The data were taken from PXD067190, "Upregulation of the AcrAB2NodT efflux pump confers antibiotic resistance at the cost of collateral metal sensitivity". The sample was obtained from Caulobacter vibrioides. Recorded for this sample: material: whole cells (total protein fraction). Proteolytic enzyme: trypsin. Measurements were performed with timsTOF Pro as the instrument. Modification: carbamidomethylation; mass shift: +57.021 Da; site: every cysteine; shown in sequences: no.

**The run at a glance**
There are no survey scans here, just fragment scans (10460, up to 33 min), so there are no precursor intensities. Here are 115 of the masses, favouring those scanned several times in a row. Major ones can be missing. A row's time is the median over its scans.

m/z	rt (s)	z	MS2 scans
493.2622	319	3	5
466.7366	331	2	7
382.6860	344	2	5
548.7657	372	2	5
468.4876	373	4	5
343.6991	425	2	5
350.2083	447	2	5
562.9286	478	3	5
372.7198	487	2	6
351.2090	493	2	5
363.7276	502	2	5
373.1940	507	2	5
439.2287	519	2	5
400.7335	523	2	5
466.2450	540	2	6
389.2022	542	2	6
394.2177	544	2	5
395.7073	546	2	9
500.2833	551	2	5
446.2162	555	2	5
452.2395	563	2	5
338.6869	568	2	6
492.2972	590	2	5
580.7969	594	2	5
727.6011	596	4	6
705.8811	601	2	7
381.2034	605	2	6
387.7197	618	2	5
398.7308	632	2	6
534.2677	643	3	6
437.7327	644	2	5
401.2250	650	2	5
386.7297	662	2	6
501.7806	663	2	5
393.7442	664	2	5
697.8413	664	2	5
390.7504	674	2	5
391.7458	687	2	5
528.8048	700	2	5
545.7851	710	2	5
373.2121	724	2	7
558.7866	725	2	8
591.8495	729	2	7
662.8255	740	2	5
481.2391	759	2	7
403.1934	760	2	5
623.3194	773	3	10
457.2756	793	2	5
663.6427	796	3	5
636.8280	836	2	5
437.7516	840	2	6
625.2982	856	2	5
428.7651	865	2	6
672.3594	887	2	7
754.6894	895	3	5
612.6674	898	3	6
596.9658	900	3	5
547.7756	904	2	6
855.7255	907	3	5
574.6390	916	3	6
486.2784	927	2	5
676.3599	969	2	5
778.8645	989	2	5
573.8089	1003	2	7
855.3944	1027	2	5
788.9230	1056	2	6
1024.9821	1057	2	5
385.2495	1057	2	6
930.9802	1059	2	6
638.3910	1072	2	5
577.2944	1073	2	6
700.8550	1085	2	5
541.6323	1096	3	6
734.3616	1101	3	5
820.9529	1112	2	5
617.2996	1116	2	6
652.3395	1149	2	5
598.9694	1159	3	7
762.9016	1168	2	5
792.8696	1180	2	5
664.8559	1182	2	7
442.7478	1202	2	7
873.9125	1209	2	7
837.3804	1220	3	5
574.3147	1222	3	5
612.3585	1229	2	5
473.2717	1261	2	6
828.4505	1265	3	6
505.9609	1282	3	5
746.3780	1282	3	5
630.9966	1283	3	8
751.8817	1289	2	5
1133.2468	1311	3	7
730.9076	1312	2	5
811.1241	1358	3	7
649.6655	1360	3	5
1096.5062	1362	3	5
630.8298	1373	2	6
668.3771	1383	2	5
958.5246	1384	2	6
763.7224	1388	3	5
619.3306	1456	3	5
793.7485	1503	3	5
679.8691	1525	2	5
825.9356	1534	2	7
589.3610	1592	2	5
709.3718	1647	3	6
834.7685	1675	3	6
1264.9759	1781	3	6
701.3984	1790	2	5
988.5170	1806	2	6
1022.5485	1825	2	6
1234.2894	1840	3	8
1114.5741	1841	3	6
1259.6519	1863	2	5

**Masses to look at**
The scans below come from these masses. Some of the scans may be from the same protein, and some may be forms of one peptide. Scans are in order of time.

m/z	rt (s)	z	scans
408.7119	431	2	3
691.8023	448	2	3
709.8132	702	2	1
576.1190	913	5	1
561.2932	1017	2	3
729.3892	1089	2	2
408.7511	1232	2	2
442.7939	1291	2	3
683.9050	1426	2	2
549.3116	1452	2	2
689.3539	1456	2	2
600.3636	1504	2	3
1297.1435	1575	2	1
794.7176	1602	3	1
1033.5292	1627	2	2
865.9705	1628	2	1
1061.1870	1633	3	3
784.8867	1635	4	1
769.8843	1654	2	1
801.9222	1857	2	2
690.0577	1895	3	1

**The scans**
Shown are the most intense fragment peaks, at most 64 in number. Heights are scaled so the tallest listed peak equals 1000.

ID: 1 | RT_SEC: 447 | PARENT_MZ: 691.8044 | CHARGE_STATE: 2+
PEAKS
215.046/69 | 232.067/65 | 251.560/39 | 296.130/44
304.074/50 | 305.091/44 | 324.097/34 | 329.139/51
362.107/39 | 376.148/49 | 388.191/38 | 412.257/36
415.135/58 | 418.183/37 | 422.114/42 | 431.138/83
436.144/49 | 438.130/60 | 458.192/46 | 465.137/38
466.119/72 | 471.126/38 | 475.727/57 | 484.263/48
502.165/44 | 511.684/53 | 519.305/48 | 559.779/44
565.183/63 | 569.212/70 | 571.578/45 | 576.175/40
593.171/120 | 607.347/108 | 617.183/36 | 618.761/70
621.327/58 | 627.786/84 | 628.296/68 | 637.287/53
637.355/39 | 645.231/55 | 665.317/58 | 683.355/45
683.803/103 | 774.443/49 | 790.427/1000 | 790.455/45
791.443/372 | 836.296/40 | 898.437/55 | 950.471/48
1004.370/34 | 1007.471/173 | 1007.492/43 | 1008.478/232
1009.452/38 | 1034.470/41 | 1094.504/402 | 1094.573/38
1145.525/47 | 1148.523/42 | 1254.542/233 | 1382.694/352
Top candidate: GACSGCPSSSATLK, 0.90
From: NifU-like domain protein (CC_0062, Q9AC07)
Annotation: y8+ (790.427); y11+ (1094.504); y12+ (1254.542); b6+ (593.171); y12++ (627.786); y12-H2O++ (618.761); a6+ (565.183); b5-H2O+ (415.135); y9++ (475.727); y5+ (519.305); y9+ (950.471); CSG internal (305.091); y10+ (1007.492); b11-H2O+ (1004.370)

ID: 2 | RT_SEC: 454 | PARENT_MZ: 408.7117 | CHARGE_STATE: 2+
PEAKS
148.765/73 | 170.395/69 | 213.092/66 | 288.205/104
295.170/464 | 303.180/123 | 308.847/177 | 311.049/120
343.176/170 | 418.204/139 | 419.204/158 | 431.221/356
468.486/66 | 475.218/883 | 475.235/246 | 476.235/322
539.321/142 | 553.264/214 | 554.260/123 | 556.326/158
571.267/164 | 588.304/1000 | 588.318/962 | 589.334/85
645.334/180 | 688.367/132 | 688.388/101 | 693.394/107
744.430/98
Top candidate: EVLGDGAR, 0.99
From: NifU-like domain protein (CC_0062, Q9AC07)
Annotation: y6+ (588.304); y5+ (475.218); b6-H2O+ (553.264); b6+ (571.267); y4+ (418.204); y3+ (303.180)

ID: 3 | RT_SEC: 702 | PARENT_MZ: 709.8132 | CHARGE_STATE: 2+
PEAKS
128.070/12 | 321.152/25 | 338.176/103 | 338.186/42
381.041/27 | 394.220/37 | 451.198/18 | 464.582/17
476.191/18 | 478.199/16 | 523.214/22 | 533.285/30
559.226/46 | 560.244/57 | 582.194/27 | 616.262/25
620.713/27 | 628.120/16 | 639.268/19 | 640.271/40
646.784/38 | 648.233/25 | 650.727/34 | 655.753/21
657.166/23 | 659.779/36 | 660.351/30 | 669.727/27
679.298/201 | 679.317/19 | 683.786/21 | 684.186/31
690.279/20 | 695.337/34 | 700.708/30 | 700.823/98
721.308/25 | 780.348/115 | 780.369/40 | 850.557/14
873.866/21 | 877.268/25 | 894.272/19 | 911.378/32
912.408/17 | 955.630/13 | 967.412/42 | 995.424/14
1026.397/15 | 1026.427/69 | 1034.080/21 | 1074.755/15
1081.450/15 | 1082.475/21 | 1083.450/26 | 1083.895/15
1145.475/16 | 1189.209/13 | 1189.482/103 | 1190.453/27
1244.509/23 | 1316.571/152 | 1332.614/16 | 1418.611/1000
Top candidate: TKYDMTPEDYR, 0.99
From: Transcriptional regulator (CC_0949, Q9A9M7)
Annotation: y5+ (679.298); y6+ (780.348); y9+ (1189.482); p-H2O++ (700.823); y8+ (1026.427); y2+ (338.186); y7+ (911.378); y2-NH3+ (321.152); b10+ (1244.509); b9+ (1081.450)

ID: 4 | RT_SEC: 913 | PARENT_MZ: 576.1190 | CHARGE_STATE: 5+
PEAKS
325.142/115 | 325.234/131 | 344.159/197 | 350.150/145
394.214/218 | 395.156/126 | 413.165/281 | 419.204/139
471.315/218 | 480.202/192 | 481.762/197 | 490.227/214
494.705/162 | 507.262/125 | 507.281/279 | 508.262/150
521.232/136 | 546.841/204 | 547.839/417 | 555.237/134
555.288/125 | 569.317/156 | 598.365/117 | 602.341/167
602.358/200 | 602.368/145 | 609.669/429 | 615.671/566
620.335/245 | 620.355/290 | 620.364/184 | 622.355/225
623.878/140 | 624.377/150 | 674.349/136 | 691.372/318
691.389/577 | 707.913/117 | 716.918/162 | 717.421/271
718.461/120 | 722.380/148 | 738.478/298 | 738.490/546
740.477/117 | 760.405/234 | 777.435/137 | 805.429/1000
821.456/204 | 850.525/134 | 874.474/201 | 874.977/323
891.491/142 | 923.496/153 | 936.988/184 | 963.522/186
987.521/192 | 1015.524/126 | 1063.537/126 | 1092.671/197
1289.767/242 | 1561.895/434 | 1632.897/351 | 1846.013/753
Top candidate: QVHAALANVGAPDAEAAPTPKEPAVPVKK, 0.90
From: Transcriptional regulator (CC_0949, Q9A9M7)
Annotation: b8+ (805.429); b7+ (691.389); y18+++ (615.671); y7+ (738.490); y15+ (1561.895); y17++ isotope (874.977); b6+ (620.355); PDAE internal (413.165); y14++ isotope (717.421); PKEPAV internal (622.355); b8-H2O++ (394.214); y10++ (546.841); y17++ (874.474); y10+ (1092.671); b6-H2O+ (602.341); y14++ (716.918); b11-NH3++ (508.262); b4-NH3+ (419.204); a8+ (777.435); b7-NH3+ (674.349); PDAEAA internal (555.237); b11-NH3+ (1015.524); b5+ (507.262); y14-H2O++ (707.913)

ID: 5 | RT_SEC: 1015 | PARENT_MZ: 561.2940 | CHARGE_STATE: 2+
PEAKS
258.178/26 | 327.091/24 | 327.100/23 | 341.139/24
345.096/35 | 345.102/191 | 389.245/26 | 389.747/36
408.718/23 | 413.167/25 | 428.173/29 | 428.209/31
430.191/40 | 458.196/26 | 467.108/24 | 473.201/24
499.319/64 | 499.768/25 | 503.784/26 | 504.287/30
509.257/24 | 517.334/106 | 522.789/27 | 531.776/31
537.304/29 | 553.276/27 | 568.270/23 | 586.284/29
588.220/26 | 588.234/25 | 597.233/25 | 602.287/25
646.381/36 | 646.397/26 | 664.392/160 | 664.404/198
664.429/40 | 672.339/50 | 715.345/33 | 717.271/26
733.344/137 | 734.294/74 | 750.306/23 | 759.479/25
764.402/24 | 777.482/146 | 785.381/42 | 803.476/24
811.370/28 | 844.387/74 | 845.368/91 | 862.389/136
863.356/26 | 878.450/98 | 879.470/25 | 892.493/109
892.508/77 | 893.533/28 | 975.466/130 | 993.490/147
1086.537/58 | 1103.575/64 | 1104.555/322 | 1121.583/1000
Top candidate: DNDLFELKK, 0.99
From: SapC-related protein (CC_0215, Q9ABL2)
Annotation: p+ (1121.583); y5+ (664.404); b3+ (345.102); y6+ (777.482); b8+ (975.466); y4+ (517.334); y7+ (892.508); b6+ (734.294); y4-H2O+ (499.319); y8++ isotope (504.287); y6++ (389.245); y8++ (503.784); y5-H2O+ (646.397); b6-NH3+ (717.271); y2-NH3+ (258.178); b5-NH3+ (588.234); y6-H2O+ (759.479); b3-H2O+ (327.091)

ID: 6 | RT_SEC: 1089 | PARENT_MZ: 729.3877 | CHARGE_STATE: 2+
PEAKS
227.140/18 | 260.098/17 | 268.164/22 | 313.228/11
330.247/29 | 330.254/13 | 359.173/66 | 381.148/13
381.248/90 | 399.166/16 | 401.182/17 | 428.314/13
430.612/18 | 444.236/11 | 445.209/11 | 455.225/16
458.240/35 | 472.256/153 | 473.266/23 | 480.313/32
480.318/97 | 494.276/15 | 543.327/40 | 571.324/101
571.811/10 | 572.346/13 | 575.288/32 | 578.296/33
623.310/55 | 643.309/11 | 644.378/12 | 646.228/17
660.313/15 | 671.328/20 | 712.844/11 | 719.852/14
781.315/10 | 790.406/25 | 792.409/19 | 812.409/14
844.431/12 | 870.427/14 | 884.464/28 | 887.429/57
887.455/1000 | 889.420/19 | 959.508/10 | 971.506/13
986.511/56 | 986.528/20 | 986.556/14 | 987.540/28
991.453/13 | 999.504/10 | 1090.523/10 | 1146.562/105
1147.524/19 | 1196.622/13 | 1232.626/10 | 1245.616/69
Top candidate: VIVCVPSGATAVER, 0.90
From: Cell shape-determining protein MreB (mreB, A0A0H3C7V4)
Annotation: y9+ (887.455); b4+ (472.256); y11+ (1146.562); b5+ (571.324); y12+ (1245.616); VCV internal (359.173); y12++ (623.310); a5+ (543.327); y8+ (790.406); y10+ (986.528); y9-NH3+ (870.427); y9++ (444.236)

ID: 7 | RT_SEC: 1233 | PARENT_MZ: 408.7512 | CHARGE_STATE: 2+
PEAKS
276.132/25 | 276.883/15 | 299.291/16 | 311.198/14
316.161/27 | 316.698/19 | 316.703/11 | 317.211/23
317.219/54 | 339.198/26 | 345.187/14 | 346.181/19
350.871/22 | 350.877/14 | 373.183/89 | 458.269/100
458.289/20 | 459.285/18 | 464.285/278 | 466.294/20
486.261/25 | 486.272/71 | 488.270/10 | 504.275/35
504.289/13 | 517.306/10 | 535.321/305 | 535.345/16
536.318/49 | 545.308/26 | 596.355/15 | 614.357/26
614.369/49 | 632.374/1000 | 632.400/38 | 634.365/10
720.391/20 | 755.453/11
Top candidate: ALPAFGLK, 0.99
From: Cytochrome c oxidase subunit 2 (CC_3407, Q9A2Z9)
Annotation: y6+ (632.374); y5+ (535.321); y4+ (464.285); PAFG internal (373.183); PAFGL internal (486.272); y3+ (317.219); AFG internal (276.132)

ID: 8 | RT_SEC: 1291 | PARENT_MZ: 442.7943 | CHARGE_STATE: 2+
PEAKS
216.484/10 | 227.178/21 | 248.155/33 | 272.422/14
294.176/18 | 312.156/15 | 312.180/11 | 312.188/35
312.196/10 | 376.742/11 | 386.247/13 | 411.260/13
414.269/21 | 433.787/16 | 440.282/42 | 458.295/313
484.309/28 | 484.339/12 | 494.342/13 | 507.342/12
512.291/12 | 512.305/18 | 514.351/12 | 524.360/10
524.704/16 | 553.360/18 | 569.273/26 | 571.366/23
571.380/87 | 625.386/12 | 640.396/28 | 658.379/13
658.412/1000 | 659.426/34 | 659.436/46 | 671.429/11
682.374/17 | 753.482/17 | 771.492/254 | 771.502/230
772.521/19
Top candidate: IISLPLTK, 0.98
From: Cytochrome c oxidase subunit 2 (CC_3407, Q9A2Z9)
Annotation: y6+ (658.412); y4+ (458.295); y7+ (771.502); y5+ (571.380); y4-H2O+ (440.282); y6-H2O+ (640.396); b2+ (227.178); y5-H2O+ (553.360); y7-H2O+ (753.482); p-H2O++ (433.787); y7++ (386.247); ISLP internal (411.260)

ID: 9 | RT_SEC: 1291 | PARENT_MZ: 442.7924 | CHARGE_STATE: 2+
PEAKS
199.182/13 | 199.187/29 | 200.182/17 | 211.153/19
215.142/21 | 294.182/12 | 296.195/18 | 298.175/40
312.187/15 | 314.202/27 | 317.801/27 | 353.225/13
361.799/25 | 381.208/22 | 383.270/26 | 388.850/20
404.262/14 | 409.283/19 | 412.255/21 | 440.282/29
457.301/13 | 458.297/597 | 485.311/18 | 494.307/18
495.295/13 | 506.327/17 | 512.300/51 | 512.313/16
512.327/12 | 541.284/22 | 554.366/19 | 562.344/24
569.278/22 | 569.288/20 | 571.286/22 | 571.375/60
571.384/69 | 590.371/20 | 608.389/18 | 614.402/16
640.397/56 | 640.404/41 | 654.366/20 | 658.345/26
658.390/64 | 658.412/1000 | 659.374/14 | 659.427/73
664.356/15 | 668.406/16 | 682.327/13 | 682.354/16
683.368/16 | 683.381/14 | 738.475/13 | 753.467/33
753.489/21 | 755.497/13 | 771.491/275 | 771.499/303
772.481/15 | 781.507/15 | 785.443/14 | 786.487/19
Same precursor as scan 8 and at about the same time. The peaks in common include that scan's y4+, y5+, y6+ and y7+.
Top candidate: IISLPLTK, 0.99
From: Cytochrome c oxidase subunit 2 (CC_3407, Q9A2Z9)
Annotation: y6+ (658.412); y4+ (458.297); y7+ (771.499); y5+ (571.384); y6-H2O+ (640.404); SLP internal (298.175); y4-H2O+ (440.282); y7-H2O+ (753.489); b4-H2O+ (409.283); b3-H2O+ (296.195); b5-H2O+ (506.327); a2+ (199.182); b7+ (738.475)

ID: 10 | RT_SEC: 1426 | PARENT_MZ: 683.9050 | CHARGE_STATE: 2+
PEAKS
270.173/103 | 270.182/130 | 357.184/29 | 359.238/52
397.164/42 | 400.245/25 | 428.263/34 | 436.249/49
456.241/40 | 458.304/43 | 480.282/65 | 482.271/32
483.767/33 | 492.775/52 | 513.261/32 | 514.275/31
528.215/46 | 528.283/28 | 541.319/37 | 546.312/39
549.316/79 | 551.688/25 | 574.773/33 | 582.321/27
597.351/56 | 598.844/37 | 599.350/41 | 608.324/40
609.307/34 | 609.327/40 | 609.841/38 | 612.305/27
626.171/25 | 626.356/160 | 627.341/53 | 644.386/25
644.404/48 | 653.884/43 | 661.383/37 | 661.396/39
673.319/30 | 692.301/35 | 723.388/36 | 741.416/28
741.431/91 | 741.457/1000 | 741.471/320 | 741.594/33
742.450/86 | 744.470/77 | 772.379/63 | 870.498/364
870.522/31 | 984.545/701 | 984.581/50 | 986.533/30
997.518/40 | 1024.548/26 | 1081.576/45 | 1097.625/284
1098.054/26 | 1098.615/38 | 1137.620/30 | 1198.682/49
Top candidate: GIVLNEPSVVALR, 0.99
From: Cell shape-determining protein MreB (mreB, A0A0H3C7V4)
Annotation: y7+ (741.457); y9+ (984.545); y8+ (870.498); y10+ (1097.625); b3+ (270.182); y10++ (549.316); b5-NH3+ (480.282); y9++ (492.775); y3+ (359.238); y6+ (644.404); y4+ (458.304); y11++ isotope (599.350); VLNE internal (456.241); b6-NH3+ (609.327); y11++ (598.844); y9-H2O++ (483.767)

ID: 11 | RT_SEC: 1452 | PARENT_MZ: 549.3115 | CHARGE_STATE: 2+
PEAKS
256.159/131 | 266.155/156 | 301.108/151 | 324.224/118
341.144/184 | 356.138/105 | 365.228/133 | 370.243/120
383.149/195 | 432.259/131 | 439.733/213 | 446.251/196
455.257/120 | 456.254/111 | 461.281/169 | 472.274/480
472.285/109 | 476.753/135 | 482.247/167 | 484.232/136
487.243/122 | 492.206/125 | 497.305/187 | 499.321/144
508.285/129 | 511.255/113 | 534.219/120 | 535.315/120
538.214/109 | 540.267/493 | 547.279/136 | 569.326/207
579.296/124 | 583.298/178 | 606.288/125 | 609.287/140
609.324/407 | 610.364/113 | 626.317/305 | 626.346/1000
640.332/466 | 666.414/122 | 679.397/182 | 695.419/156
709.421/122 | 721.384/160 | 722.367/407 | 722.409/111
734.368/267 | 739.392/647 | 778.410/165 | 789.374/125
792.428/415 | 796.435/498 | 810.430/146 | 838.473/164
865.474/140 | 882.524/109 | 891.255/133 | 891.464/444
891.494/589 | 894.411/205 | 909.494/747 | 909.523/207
Top candidate: GIVLNEPSVVA, 0.70
From: Cell shape-determining protein MreB (mreB, A0A0H3C7V4), if the peptide is right
Annotation: b6+ (626.346); b9+ (909.494); b9-H2O+ (891.494); y5+ (472.274); b6-NH3+ (609.324); b5+ (497.305); NEP internal (341.144); b8+ (810.430)

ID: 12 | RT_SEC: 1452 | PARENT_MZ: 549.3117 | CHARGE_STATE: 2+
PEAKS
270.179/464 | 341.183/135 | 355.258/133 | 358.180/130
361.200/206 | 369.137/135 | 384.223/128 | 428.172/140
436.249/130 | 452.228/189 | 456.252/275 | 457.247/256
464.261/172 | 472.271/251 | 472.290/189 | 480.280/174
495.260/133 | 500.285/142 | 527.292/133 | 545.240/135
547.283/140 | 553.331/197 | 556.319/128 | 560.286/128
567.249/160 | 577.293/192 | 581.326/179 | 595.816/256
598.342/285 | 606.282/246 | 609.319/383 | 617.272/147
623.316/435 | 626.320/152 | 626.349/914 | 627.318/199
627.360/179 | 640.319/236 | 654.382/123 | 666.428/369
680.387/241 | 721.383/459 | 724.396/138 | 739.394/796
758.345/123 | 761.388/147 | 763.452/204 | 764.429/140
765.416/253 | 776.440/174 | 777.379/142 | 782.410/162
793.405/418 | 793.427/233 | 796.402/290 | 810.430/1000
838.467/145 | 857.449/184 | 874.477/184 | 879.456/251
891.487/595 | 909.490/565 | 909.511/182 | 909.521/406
Top candidate: GIVLNEPSVVA, 0.70
From: Cell shape-determining protein MreB (mreB, A0A0H3C7V4), if the peptide is right
Annotation: b8+ (810.430); b6+ (626.349); b9-H2O+ (891.487); b3+ (270.179); b8-NH3+ (793.405); b6-NH3+ (609.319); y5+ (472.271); b9+ (909.511); b5-NH3+ (480.280); NEPS internal (428.172)

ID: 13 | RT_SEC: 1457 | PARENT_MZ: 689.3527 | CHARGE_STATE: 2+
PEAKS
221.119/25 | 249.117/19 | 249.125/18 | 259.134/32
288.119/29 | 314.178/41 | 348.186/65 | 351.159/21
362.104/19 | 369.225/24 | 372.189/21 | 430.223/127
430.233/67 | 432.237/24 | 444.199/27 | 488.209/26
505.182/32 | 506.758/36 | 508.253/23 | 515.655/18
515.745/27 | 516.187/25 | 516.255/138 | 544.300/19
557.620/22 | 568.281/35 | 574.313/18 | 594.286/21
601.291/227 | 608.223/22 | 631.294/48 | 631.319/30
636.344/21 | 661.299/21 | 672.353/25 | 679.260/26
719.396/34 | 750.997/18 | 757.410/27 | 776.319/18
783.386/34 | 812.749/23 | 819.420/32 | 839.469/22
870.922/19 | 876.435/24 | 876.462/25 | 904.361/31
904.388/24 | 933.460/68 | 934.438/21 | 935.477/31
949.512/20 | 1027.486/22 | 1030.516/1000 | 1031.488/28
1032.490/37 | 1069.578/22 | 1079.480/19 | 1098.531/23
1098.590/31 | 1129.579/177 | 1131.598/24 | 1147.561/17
Top candidate: TFVPGGFELPEGK, 0.99
From: Prolyl oligopeptidase family protein (CC_3688, Q9A278)
Annotation: y10+ (1030.516); PGGFEL internal (601.291); y11+ (1129.579); y9+ (933.460); y4+ (430.233); b3+ (348.186); y10-H2O++ (506.758); y7+ (819.420); PGGFE internal (488.209); y6+ (672.353); y8+ (876.435); b2+ (249.125)

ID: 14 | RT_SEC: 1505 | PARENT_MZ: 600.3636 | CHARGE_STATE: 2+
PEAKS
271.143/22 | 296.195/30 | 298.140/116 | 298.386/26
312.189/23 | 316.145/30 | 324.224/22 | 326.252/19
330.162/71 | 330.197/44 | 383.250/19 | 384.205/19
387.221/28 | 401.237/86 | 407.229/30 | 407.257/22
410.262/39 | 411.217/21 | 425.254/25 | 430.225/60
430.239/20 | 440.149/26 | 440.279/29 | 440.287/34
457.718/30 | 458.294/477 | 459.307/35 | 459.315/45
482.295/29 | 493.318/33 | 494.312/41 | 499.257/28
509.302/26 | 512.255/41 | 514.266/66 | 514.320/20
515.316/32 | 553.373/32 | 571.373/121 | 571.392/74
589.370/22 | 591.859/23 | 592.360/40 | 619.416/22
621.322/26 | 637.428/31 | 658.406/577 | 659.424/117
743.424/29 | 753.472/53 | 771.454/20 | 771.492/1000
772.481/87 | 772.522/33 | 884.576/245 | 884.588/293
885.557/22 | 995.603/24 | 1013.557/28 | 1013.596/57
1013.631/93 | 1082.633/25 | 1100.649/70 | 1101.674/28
Against scan 8, this peptide measures about 315.14 Da heavier. The peaks in common include scan 8's y4+, y5+, y6+ and y7+.
Top candidate: VSEIISLPLTK, 0.99
From: Cytochrome c oxidase subunit 2 (CC_3407, Q9A2Z9)
Annotation: y7+ (771.492); y6+ (658.406); y4+ (458.294); y8+ (884.576); y5+ (571.373); b3-H2O+ (298.140); y9+ (1013.631); SEI internal (330.162); y10+ (1100.649); y7-H2O+ (753.472); y4-H2O+ (440.287); y5-H2O+ (553.373); b3+ (316.145); y10-H2O+ (1082.633); y9-H2O+ (995.603); PLT internal (312.189); LPL internal (324.224); b4-H2O+ (411.217)

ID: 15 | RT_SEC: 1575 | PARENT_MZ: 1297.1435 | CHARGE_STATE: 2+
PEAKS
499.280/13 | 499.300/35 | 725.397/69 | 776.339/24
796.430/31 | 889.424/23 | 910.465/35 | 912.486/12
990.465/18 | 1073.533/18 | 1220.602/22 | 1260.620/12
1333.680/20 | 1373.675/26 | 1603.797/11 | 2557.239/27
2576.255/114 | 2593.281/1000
Top candidate: TTTQSAGEITGNVLFYNAPEPLNR, 0.90
From: SapC-related protein (CC_0215, Q9ABL2)
Annotation: p+ (2593.281); y6+ (725.397); y8+ (910.465); y4+ (499.300); y7+ (796.430); b14+ (1373.675); b8+ (776.339); b9+ (889.424); y10+ (1220.602); y11+ (1333.680); b10+ (990.465); y9+ (1073.533); b13+ (1260.620); y14+ (1603.797)

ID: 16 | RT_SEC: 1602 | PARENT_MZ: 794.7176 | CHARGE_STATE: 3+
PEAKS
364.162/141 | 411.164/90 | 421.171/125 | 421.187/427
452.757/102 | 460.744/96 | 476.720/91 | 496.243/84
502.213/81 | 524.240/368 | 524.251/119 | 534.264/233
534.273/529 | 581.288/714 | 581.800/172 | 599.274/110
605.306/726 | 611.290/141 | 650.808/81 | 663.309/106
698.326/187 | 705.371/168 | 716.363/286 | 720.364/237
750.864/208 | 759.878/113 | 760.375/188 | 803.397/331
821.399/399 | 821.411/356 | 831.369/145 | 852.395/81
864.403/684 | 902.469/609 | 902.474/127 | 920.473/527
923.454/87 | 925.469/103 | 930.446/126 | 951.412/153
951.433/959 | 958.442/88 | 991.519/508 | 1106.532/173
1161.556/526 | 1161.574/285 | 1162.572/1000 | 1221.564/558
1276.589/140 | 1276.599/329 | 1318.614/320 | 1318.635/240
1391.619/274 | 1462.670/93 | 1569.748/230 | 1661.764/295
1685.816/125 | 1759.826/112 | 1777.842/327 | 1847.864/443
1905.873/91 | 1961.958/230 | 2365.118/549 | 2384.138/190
Top candidate: DHTGLPVTVADDPLSCVALGCGK, 0.99
From: Cell shape-determining protein MreB (mreB, A0A0H3C7V4)
Annotation: y9+ (951.433); y6+ (605.306); y11++ (581.288); y8+ (864.403); b12+ (1221.564); y5+ (534.273); b9+ (920.473); b10+ (991.519); y4+ (421.187); b8+ (821.411); b8-H2O+ (803.397); y12+ (1276.599); b17+ (1777.842); b14++ (716.363); y11+ (1161.574); y13+ (1391.619); b13+ (1318.635); b7+ (720.364); b19+ (1961.958); b15-H2O++ (750.864); b15++ isotope (760.375); b11+ (1106.532); y3+ (364.162); b12++ (611.290); b9-H2O+ (902.474); b5+ (524.251); b15++ (759.878); b17-H2O+ (1759.826); b9++ (460.744); y14+ (1462.670); b4+ (411.164); b13-H2O++ (650.808)

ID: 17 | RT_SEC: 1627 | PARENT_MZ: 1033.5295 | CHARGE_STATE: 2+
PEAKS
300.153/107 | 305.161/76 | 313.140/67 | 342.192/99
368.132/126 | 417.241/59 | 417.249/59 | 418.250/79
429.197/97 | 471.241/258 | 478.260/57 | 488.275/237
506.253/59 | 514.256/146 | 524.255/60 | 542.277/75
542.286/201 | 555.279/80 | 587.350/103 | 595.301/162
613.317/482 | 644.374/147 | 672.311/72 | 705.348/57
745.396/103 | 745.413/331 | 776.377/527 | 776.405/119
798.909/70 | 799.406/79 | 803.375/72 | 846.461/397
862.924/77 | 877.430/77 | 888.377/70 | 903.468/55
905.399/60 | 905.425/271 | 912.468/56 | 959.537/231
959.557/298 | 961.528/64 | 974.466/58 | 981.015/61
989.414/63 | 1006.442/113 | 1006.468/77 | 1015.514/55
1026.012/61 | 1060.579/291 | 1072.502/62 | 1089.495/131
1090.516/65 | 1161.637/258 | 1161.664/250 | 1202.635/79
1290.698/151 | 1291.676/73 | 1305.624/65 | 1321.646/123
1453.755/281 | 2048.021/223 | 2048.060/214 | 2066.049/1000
Top candidate: ELVEAAYETTLTTGVALER, 0.99
From: enoyl-CoA hydratase (CA606_15365, A0A290MRG3)
Annotation: p+ (2066.049); b7+ (776.377); b6+ (613.317); y8+ (846.461); y7+ (745.413); y9+ (959.557); y10+ (1060.579); y13+ (1453.755); b8+ (905.425); b4+ (471.241); y11+ (1161.637); y4+ (488.275); b5+ (542.286); b6-H2O+ (595.301); y12+ (1290.698); y6+ (644.374); b10-H2O+ (1089.495); b12+ (1321.646); VEA internal (300.153); y5+ (587.350); y16++ (862.924); a8+ (877.430); b9+ (1006.468); y3+ (417.249); y17++ (912.468); y17-H2O++ (903.468)

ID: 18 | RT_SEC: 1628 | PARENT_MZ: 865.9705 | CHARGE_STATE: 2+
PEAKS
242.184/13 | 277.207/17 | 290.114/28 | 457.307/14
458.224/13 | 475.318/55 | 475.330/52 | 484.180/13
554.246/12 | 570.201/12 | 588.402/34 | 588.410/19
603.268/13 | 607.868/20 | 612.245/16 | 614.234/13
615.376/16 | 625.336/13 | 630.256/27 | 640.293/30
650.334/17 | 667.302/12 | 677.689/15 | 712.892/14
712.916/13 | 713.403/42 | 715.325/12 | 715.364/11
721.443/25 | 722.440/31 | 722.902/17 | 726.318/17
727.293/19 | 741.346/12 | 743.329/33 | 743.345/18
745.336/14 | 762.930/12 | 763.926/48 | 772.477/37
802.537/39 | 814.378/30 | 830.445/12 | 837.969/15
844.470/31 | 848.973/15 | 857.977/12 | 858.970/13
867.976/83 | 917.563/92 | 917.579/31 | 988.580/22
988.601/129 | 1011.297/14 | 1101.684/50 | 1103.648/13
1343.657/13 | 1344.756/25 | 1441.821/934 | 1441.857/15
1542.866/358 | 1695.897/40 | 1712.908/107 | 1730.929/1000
Top candidate: GMTPDQLADTLISLKK, 0.99
From: Large ribosomal subunit protein uL29 (rpmC, Q9A8U5)
Annotation: p+ (1730.929); y13+ (1441.821); y14+ (1542.866); y9+ (988.601); y8+ (917.563); y4+ (475.330); y10+ (1101.684); y7+ (802.537); PDQLAD internal (640.293); b8+ (814.378); b3+ (290.114); b6+ (630.256); y12+ (1344.756); y5+ (588.410); b7+ (743.345); b7-NH3+ (726.318); y11++ (615.376); b6-H2O+ (612.245); y4-H2O+ (457.307); y13-NH3++ (712.892); LK internal (242.184); b5-H2O+ (484.180); b13+ (1343.657); y14-H2O++ (762.930)

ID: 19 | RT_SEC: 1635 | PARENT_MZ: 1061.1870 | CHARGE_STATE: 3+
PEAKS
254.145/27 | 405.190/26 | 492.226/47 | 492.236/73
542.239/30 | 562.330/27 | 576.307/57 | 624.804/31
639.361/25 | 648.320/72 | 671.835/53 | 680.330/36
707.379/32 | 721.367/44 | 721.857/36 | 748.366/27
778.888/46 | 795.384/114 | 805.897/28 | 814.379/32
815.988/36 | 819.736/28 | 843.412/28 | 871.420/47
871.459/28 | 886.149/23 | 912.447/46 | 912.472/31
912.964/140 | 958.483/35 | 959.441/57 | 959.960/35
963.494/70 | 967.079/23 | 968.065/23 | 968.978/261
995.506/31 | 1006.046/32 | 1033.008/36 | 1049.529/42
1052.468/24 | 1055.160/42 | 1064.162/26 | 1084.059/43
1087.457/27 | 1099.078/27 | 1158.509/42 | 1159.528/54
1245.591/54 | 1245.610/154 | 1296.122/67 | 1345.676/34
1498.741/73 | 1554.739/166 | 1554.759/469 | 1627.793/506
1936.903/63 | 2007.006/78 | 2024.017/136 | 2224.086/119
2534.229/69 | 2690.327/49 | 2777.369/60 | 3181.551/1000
Top candidate: KATFQPTDEVGAPVGEPVTVAEYFGVSEEK, 0.99
From: SapC-related protein (CC_0215, Q9ABL2)
Annotation: p+ (3181.551); b16+ (1627.793); y14+ (1554.759); y18++ (968.978); b12+ (1245.610); b20+ (2024.017); b22+ (2224.086); y7+ (795.384); b20-NH3+ (2007.006); b15+ (1498.741); y6+ (648.320); b24+ (2534.229); b25++ (1296.122); b27+ (2777.369); b5+ (576.307); b13++ (671.835); b26+ (2690.327); y4+ (492.226); b8-H2O+ (871.420); b14++ (721.367); y10+ (1158.509); y20++ (1033.008); y18-H2O++ (959.960); b26++ (1345.676); y19-H2O++ (995.506); b18++ (912.472); PTDEV internal (542.239); b16-NH3++ (805.897); y3+ (405.190)

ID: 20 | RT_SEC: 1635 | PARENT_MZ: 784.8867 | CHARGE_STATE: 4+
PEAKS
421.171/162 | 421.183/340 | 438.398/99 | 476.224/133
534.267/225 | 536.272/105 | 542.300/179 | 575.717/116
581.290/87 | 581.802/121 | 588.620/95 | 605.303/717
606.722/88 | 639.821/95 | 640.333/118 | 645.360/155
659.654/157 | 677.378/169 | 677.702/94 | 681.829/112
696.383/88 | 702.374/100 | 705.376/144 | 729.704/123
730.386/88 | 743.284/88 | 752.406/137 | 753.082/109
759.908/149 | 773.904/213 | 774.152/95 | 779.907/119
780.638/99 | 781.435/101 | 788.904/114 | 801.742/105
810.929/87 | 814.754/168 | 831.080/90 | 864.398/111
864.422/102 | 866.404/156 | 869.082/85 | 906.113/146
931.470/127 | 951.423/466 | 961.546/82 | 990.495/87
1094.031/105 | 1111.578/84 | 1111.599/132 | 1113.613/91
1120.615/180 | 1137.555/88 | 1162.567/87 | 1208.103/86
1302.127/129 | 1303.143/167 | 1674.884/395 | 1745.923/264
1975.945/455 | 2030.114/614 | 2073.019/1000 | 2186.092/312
Relative to scan 16, the neutral mass is about 754.39 Da heavier. Shared peaks include that scan's y4+, y5+, y6+, y8+, y9+ and y11++. Moved by the same mass: scan 16's b9+ to 1674.884 (b16+ here), b10+ to 1745.923 (b17+ here), b12+ to 1975.945 (b19+ here), b13+ to 2073.019 (b20+ here).
Top candidate: GLDAEIRDHTGLPVTVADDPLSCVALGCGK, 0.90
From: Cell shape-determining protein MreB (mreB, A0A0H3C7V4)
Annotation: b20+ (2073.019); y6+ (605.303); y9+ (951.423); b19+ (1975.945); b16+ (1674.884); y4+ (421.183); b21+ (2186.092); b17+ (1745.923); y5+ (534.267); b26+++ (906.113); y9++ (476.224); b25++ (1302.127); b15-NH3++ (779.907); y8+ (864.398); p-NH3++++ (780.638); b12++ (639.821); y11++ (581.290); b23-H2O++ (1208.103)

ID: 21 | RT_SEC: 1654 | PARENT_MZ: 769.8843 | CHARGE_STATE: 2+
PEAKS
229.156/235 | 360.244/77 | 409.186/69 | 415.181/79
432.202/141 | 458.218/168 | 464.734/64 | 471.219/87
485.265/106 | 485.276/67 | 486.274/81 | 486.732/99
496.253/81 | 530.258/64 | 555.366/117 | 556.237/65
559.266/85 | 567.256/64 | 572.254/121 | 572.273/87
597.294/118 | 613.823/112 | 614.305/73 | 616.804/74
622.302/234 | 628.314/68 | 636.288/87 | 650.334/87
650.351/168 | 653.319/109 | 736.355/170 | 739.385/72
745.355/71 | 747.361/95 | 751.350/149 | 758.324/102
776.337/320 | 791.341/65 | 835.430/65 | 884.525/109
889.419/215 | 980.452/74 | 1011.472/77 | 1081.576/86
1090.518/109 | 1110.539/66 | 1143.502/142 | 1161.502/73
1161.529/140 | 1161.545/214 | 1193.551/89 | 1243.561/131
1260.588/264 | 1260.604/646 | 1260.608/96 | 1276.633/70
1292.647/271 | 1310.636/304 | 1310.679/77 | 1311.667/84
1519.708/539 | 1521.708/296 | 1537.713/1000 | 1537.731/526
Relative to scan 15, this peptide measures about 1054.52 Da lighter. Recurring here: that scan's b8+, b9+ and b13+.
Top candidate: TTTQSAGEITGNVLF, 0.85
From: SapC-related protein (CC_0215, Q9ABL2)
Annotation: b8+ (776.337); b9+ (889.419); b12+ (1161.545); y6+ (650.351); b4+ (432.202); b13-NH3+ (1243.561); b8-H2O+ (758.324); b13+ (1260.608); b6-H2O+ (572.273); b4-NH3+ (415.181)

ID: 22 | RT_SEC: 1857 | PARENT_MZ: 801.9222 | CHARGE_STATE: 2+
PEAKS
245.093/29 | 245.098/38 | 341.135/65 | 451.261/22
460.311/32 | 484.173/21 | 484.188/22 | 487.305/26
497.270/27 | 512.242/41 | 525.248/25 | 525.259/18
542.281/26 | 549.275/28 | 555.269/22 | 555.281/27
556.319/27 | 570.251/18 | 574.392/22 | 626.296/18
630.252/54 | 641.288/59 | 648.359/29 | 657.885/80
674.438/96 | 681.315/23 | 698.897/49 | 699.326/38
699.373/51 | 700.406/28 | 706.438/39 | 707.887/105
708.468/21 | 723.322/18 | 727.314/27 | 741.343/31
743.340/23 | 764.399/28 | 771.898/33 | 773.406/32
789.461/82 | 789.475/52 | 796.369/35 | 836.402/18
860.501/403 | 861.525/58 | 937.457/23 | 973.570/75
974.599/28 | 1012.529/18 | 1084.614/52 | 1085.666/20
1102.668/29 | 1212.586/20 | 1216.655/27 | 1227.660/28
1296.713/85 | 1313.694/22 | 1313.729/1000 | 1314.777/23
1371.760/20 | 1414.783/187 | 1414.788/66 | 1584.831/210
Against scan 18, the neutral mass is about 128.10 Da lighter. Shared peaks include that scan's b6+ and b7+. Moved by the same mass: that scan's y5+ to 460.311 (y4+ here), y7+ to 674.438 (y6+ here), y8+ to 789.475 (y7+ here), y9+ to 860.501 (y8+ here), y12+ to 1216.655 (y11+ here).
Top candidate: GMTPDQLADTLISLK, 0.99
From: Large ribosomal subunit protein uL29 (rpmC, Q9A8U5)
Annotation: y12+ (1313.729); y8+ (860.501); y13+ (1414.783); y13++ (707.887); y6+ (674.438); y12-NH3+ (1296.713); b6+ (630.252); y7+ (789.475); y10-NH3+ (1084.614); y13-NH3++ (699.373); y13-H2O++ (698.897); b8-H2O+ (796.369); y4+ (460.311); y14++ (773.406); y12-H2O++ (648.359); y14-H2O++ (764.399); y11+ (1216.655); y9++ (487.305); b7+ (743.340); b5-H2O+ (484.188)

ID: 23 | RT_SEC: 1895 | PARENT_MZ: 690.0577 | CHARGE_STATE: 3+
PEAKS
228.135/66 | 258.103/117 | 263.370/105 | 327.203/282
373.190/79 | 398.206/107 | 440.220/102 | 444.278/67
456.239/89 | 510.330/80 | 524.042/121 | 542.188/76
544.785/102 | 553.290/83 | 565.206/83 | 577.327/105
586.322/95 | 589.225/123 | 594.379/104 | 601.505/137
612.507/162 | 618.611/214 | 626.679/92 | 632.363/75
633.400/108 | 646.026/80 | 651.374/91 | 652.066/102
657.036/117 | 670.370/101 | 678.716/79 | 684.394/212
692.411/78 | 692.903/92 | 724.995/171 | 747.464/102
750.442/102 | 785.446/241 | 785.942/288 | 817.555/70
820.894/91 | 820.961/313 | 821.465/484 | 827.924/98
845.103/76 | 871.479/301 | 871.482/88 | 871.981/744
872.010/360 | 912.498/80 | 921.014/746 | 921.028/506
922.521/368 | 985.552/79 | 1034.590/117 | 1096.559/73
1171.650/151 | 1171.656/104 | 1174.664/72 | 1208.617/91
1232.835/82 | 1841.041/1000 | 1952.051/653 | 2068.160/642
Top candidate: VQVTAADVIHAFALPAFGLK, 0.90
From: Cytochrome c oxidase subunit 2 (CC_3407, Q9A2Z9)
Annotation: y18+ (1841.041); y18++ (921.014); y19-NH3+ (1952.051); p+ (2068.160); y16++ isotope (821.465); y16++ (820.961); y15++ isotope (785.942); b3+ (327.203); y15++ (785.446); p-NH3+++ (684.394); y19+++ (657.036); y10+ (1034.590); y11+ (1171.656); b11-NH3++ (544.785); y17++ (871.482); b6-NH3+ (553.290); y18-NH3++ (912.498); PAFG internal (373.190); y13++ (692.411); b2+ (228.135)

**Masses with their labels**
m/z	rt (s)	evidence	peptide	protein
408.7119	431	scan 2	EVLGDGAR	NifU-like domain protein (Q9AC07)
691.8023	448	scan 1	GACSGCPSSSATLK	NifU-like domain protein (Q9AC07)
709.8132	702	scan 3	TKYDMTPEDYR	Transcriptional regulator (Q9A9M7)
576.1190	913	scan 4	QVHAALANVGAPDAEAAPTPKEPAVPVKK	Transcriptional regulator (Q9A9M7)
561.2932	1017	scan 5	DNDLFELKK	SapC-related protein (Q9ABL2)
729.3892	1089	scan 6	VIVCVPSGATAVER	mreB
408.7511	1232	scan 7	ALPAFGLK	Cytochrome c oxidase subunit 2 (Q9A2Z9)
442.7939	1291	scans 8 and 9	IISLPLTK	Cytochrome c oxidase subunit 2 (Q9A2Z9)
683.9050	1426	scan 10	GIVLNEPSVVALR	mreB
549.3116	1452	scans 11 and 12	GIVLNEPSVVA (uncertain)	mreB, if the peptide is right
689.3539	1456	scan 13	TFVPGGFELPEGK	Prolyl oligopeptidase family protein (Q9A278)
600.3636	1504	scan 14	VSEIISLPLTK	Cytochrome c oxidase subunit 2 (Q9A2Z9)
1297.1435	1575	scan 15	TTTQSAGEITGNVLFYNAPEPLNR	SapC-related protein (Q9ABL2)
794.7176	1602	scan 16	DHTGLPVTVADDPLSCVALGCGK	mreB
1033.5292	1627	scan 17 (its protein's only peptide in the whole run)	ELVEAAYETTLTTGVALER	enoyl-CoA hydratase (A0A290MRG3) (rests on one peptide)
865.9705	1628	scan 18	GMTPDQLADTLISLKK	rpmC
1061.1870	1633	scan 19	KATFQPTDEVGAPVGEPVTVAEYFGVSEEK	SapC-related protein (Q9ABL2)
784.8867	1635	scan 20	GLDAEIRDHTGLPVTVADDPLSCVALGCGK	mreB
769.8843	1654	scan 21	TTTQSAGEITGNVLF	SapC-related protein (Q9ABL2)
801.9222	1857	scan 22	GMTPDQLADTLISLK	rpmC
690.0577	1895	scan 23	VQVTAADVIHAFALPAFGLK	Cytochrome c oxidase subunit 2 (Q9A2Z9)

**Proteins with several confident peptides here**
- Scans 1 and 2: 2 peptides of NifU-like domain protein (CC_0062, Q9AC07). These scans cover residues 55-62 and 190-203 of its 224 residues.
- Scans 3 and 4: 2 peptides of Transcriptional regulator (CC_0949, Q9A9M7). These scans cover residues 77-105 and 130-140 of its 181 residues.
- Scans 5, 15, 19 and 21: 4 peptides of SapC-related protein (CC_0215, Q9ABL2). These scans cover residues 22-45 and 196-233 of its 282 residues.
- Scans 6, 10, 16 and 20: 4 peptides of Cell shape-determining protein MreB (mreB, A0A0H3C7V4). These scans cover residues 30-42, 107-120 and 301-330 of its 347 residues. Scans 11 and 12 may belong here too.
- Scans 7, 8, 9, 14 and 23: 4 peptides of Cytochrome c oxidase subunit 2 (CC_3407, Q9A2Z9). These scans cover residues 156-166 and 194-213 of its 309 residues.
- Scans 18 and 22: 2 peptides of Large ribosomal subunit protein uL29 (rpmC, Q9A8U5). These scans cover residues 8-23 of its 63 residues.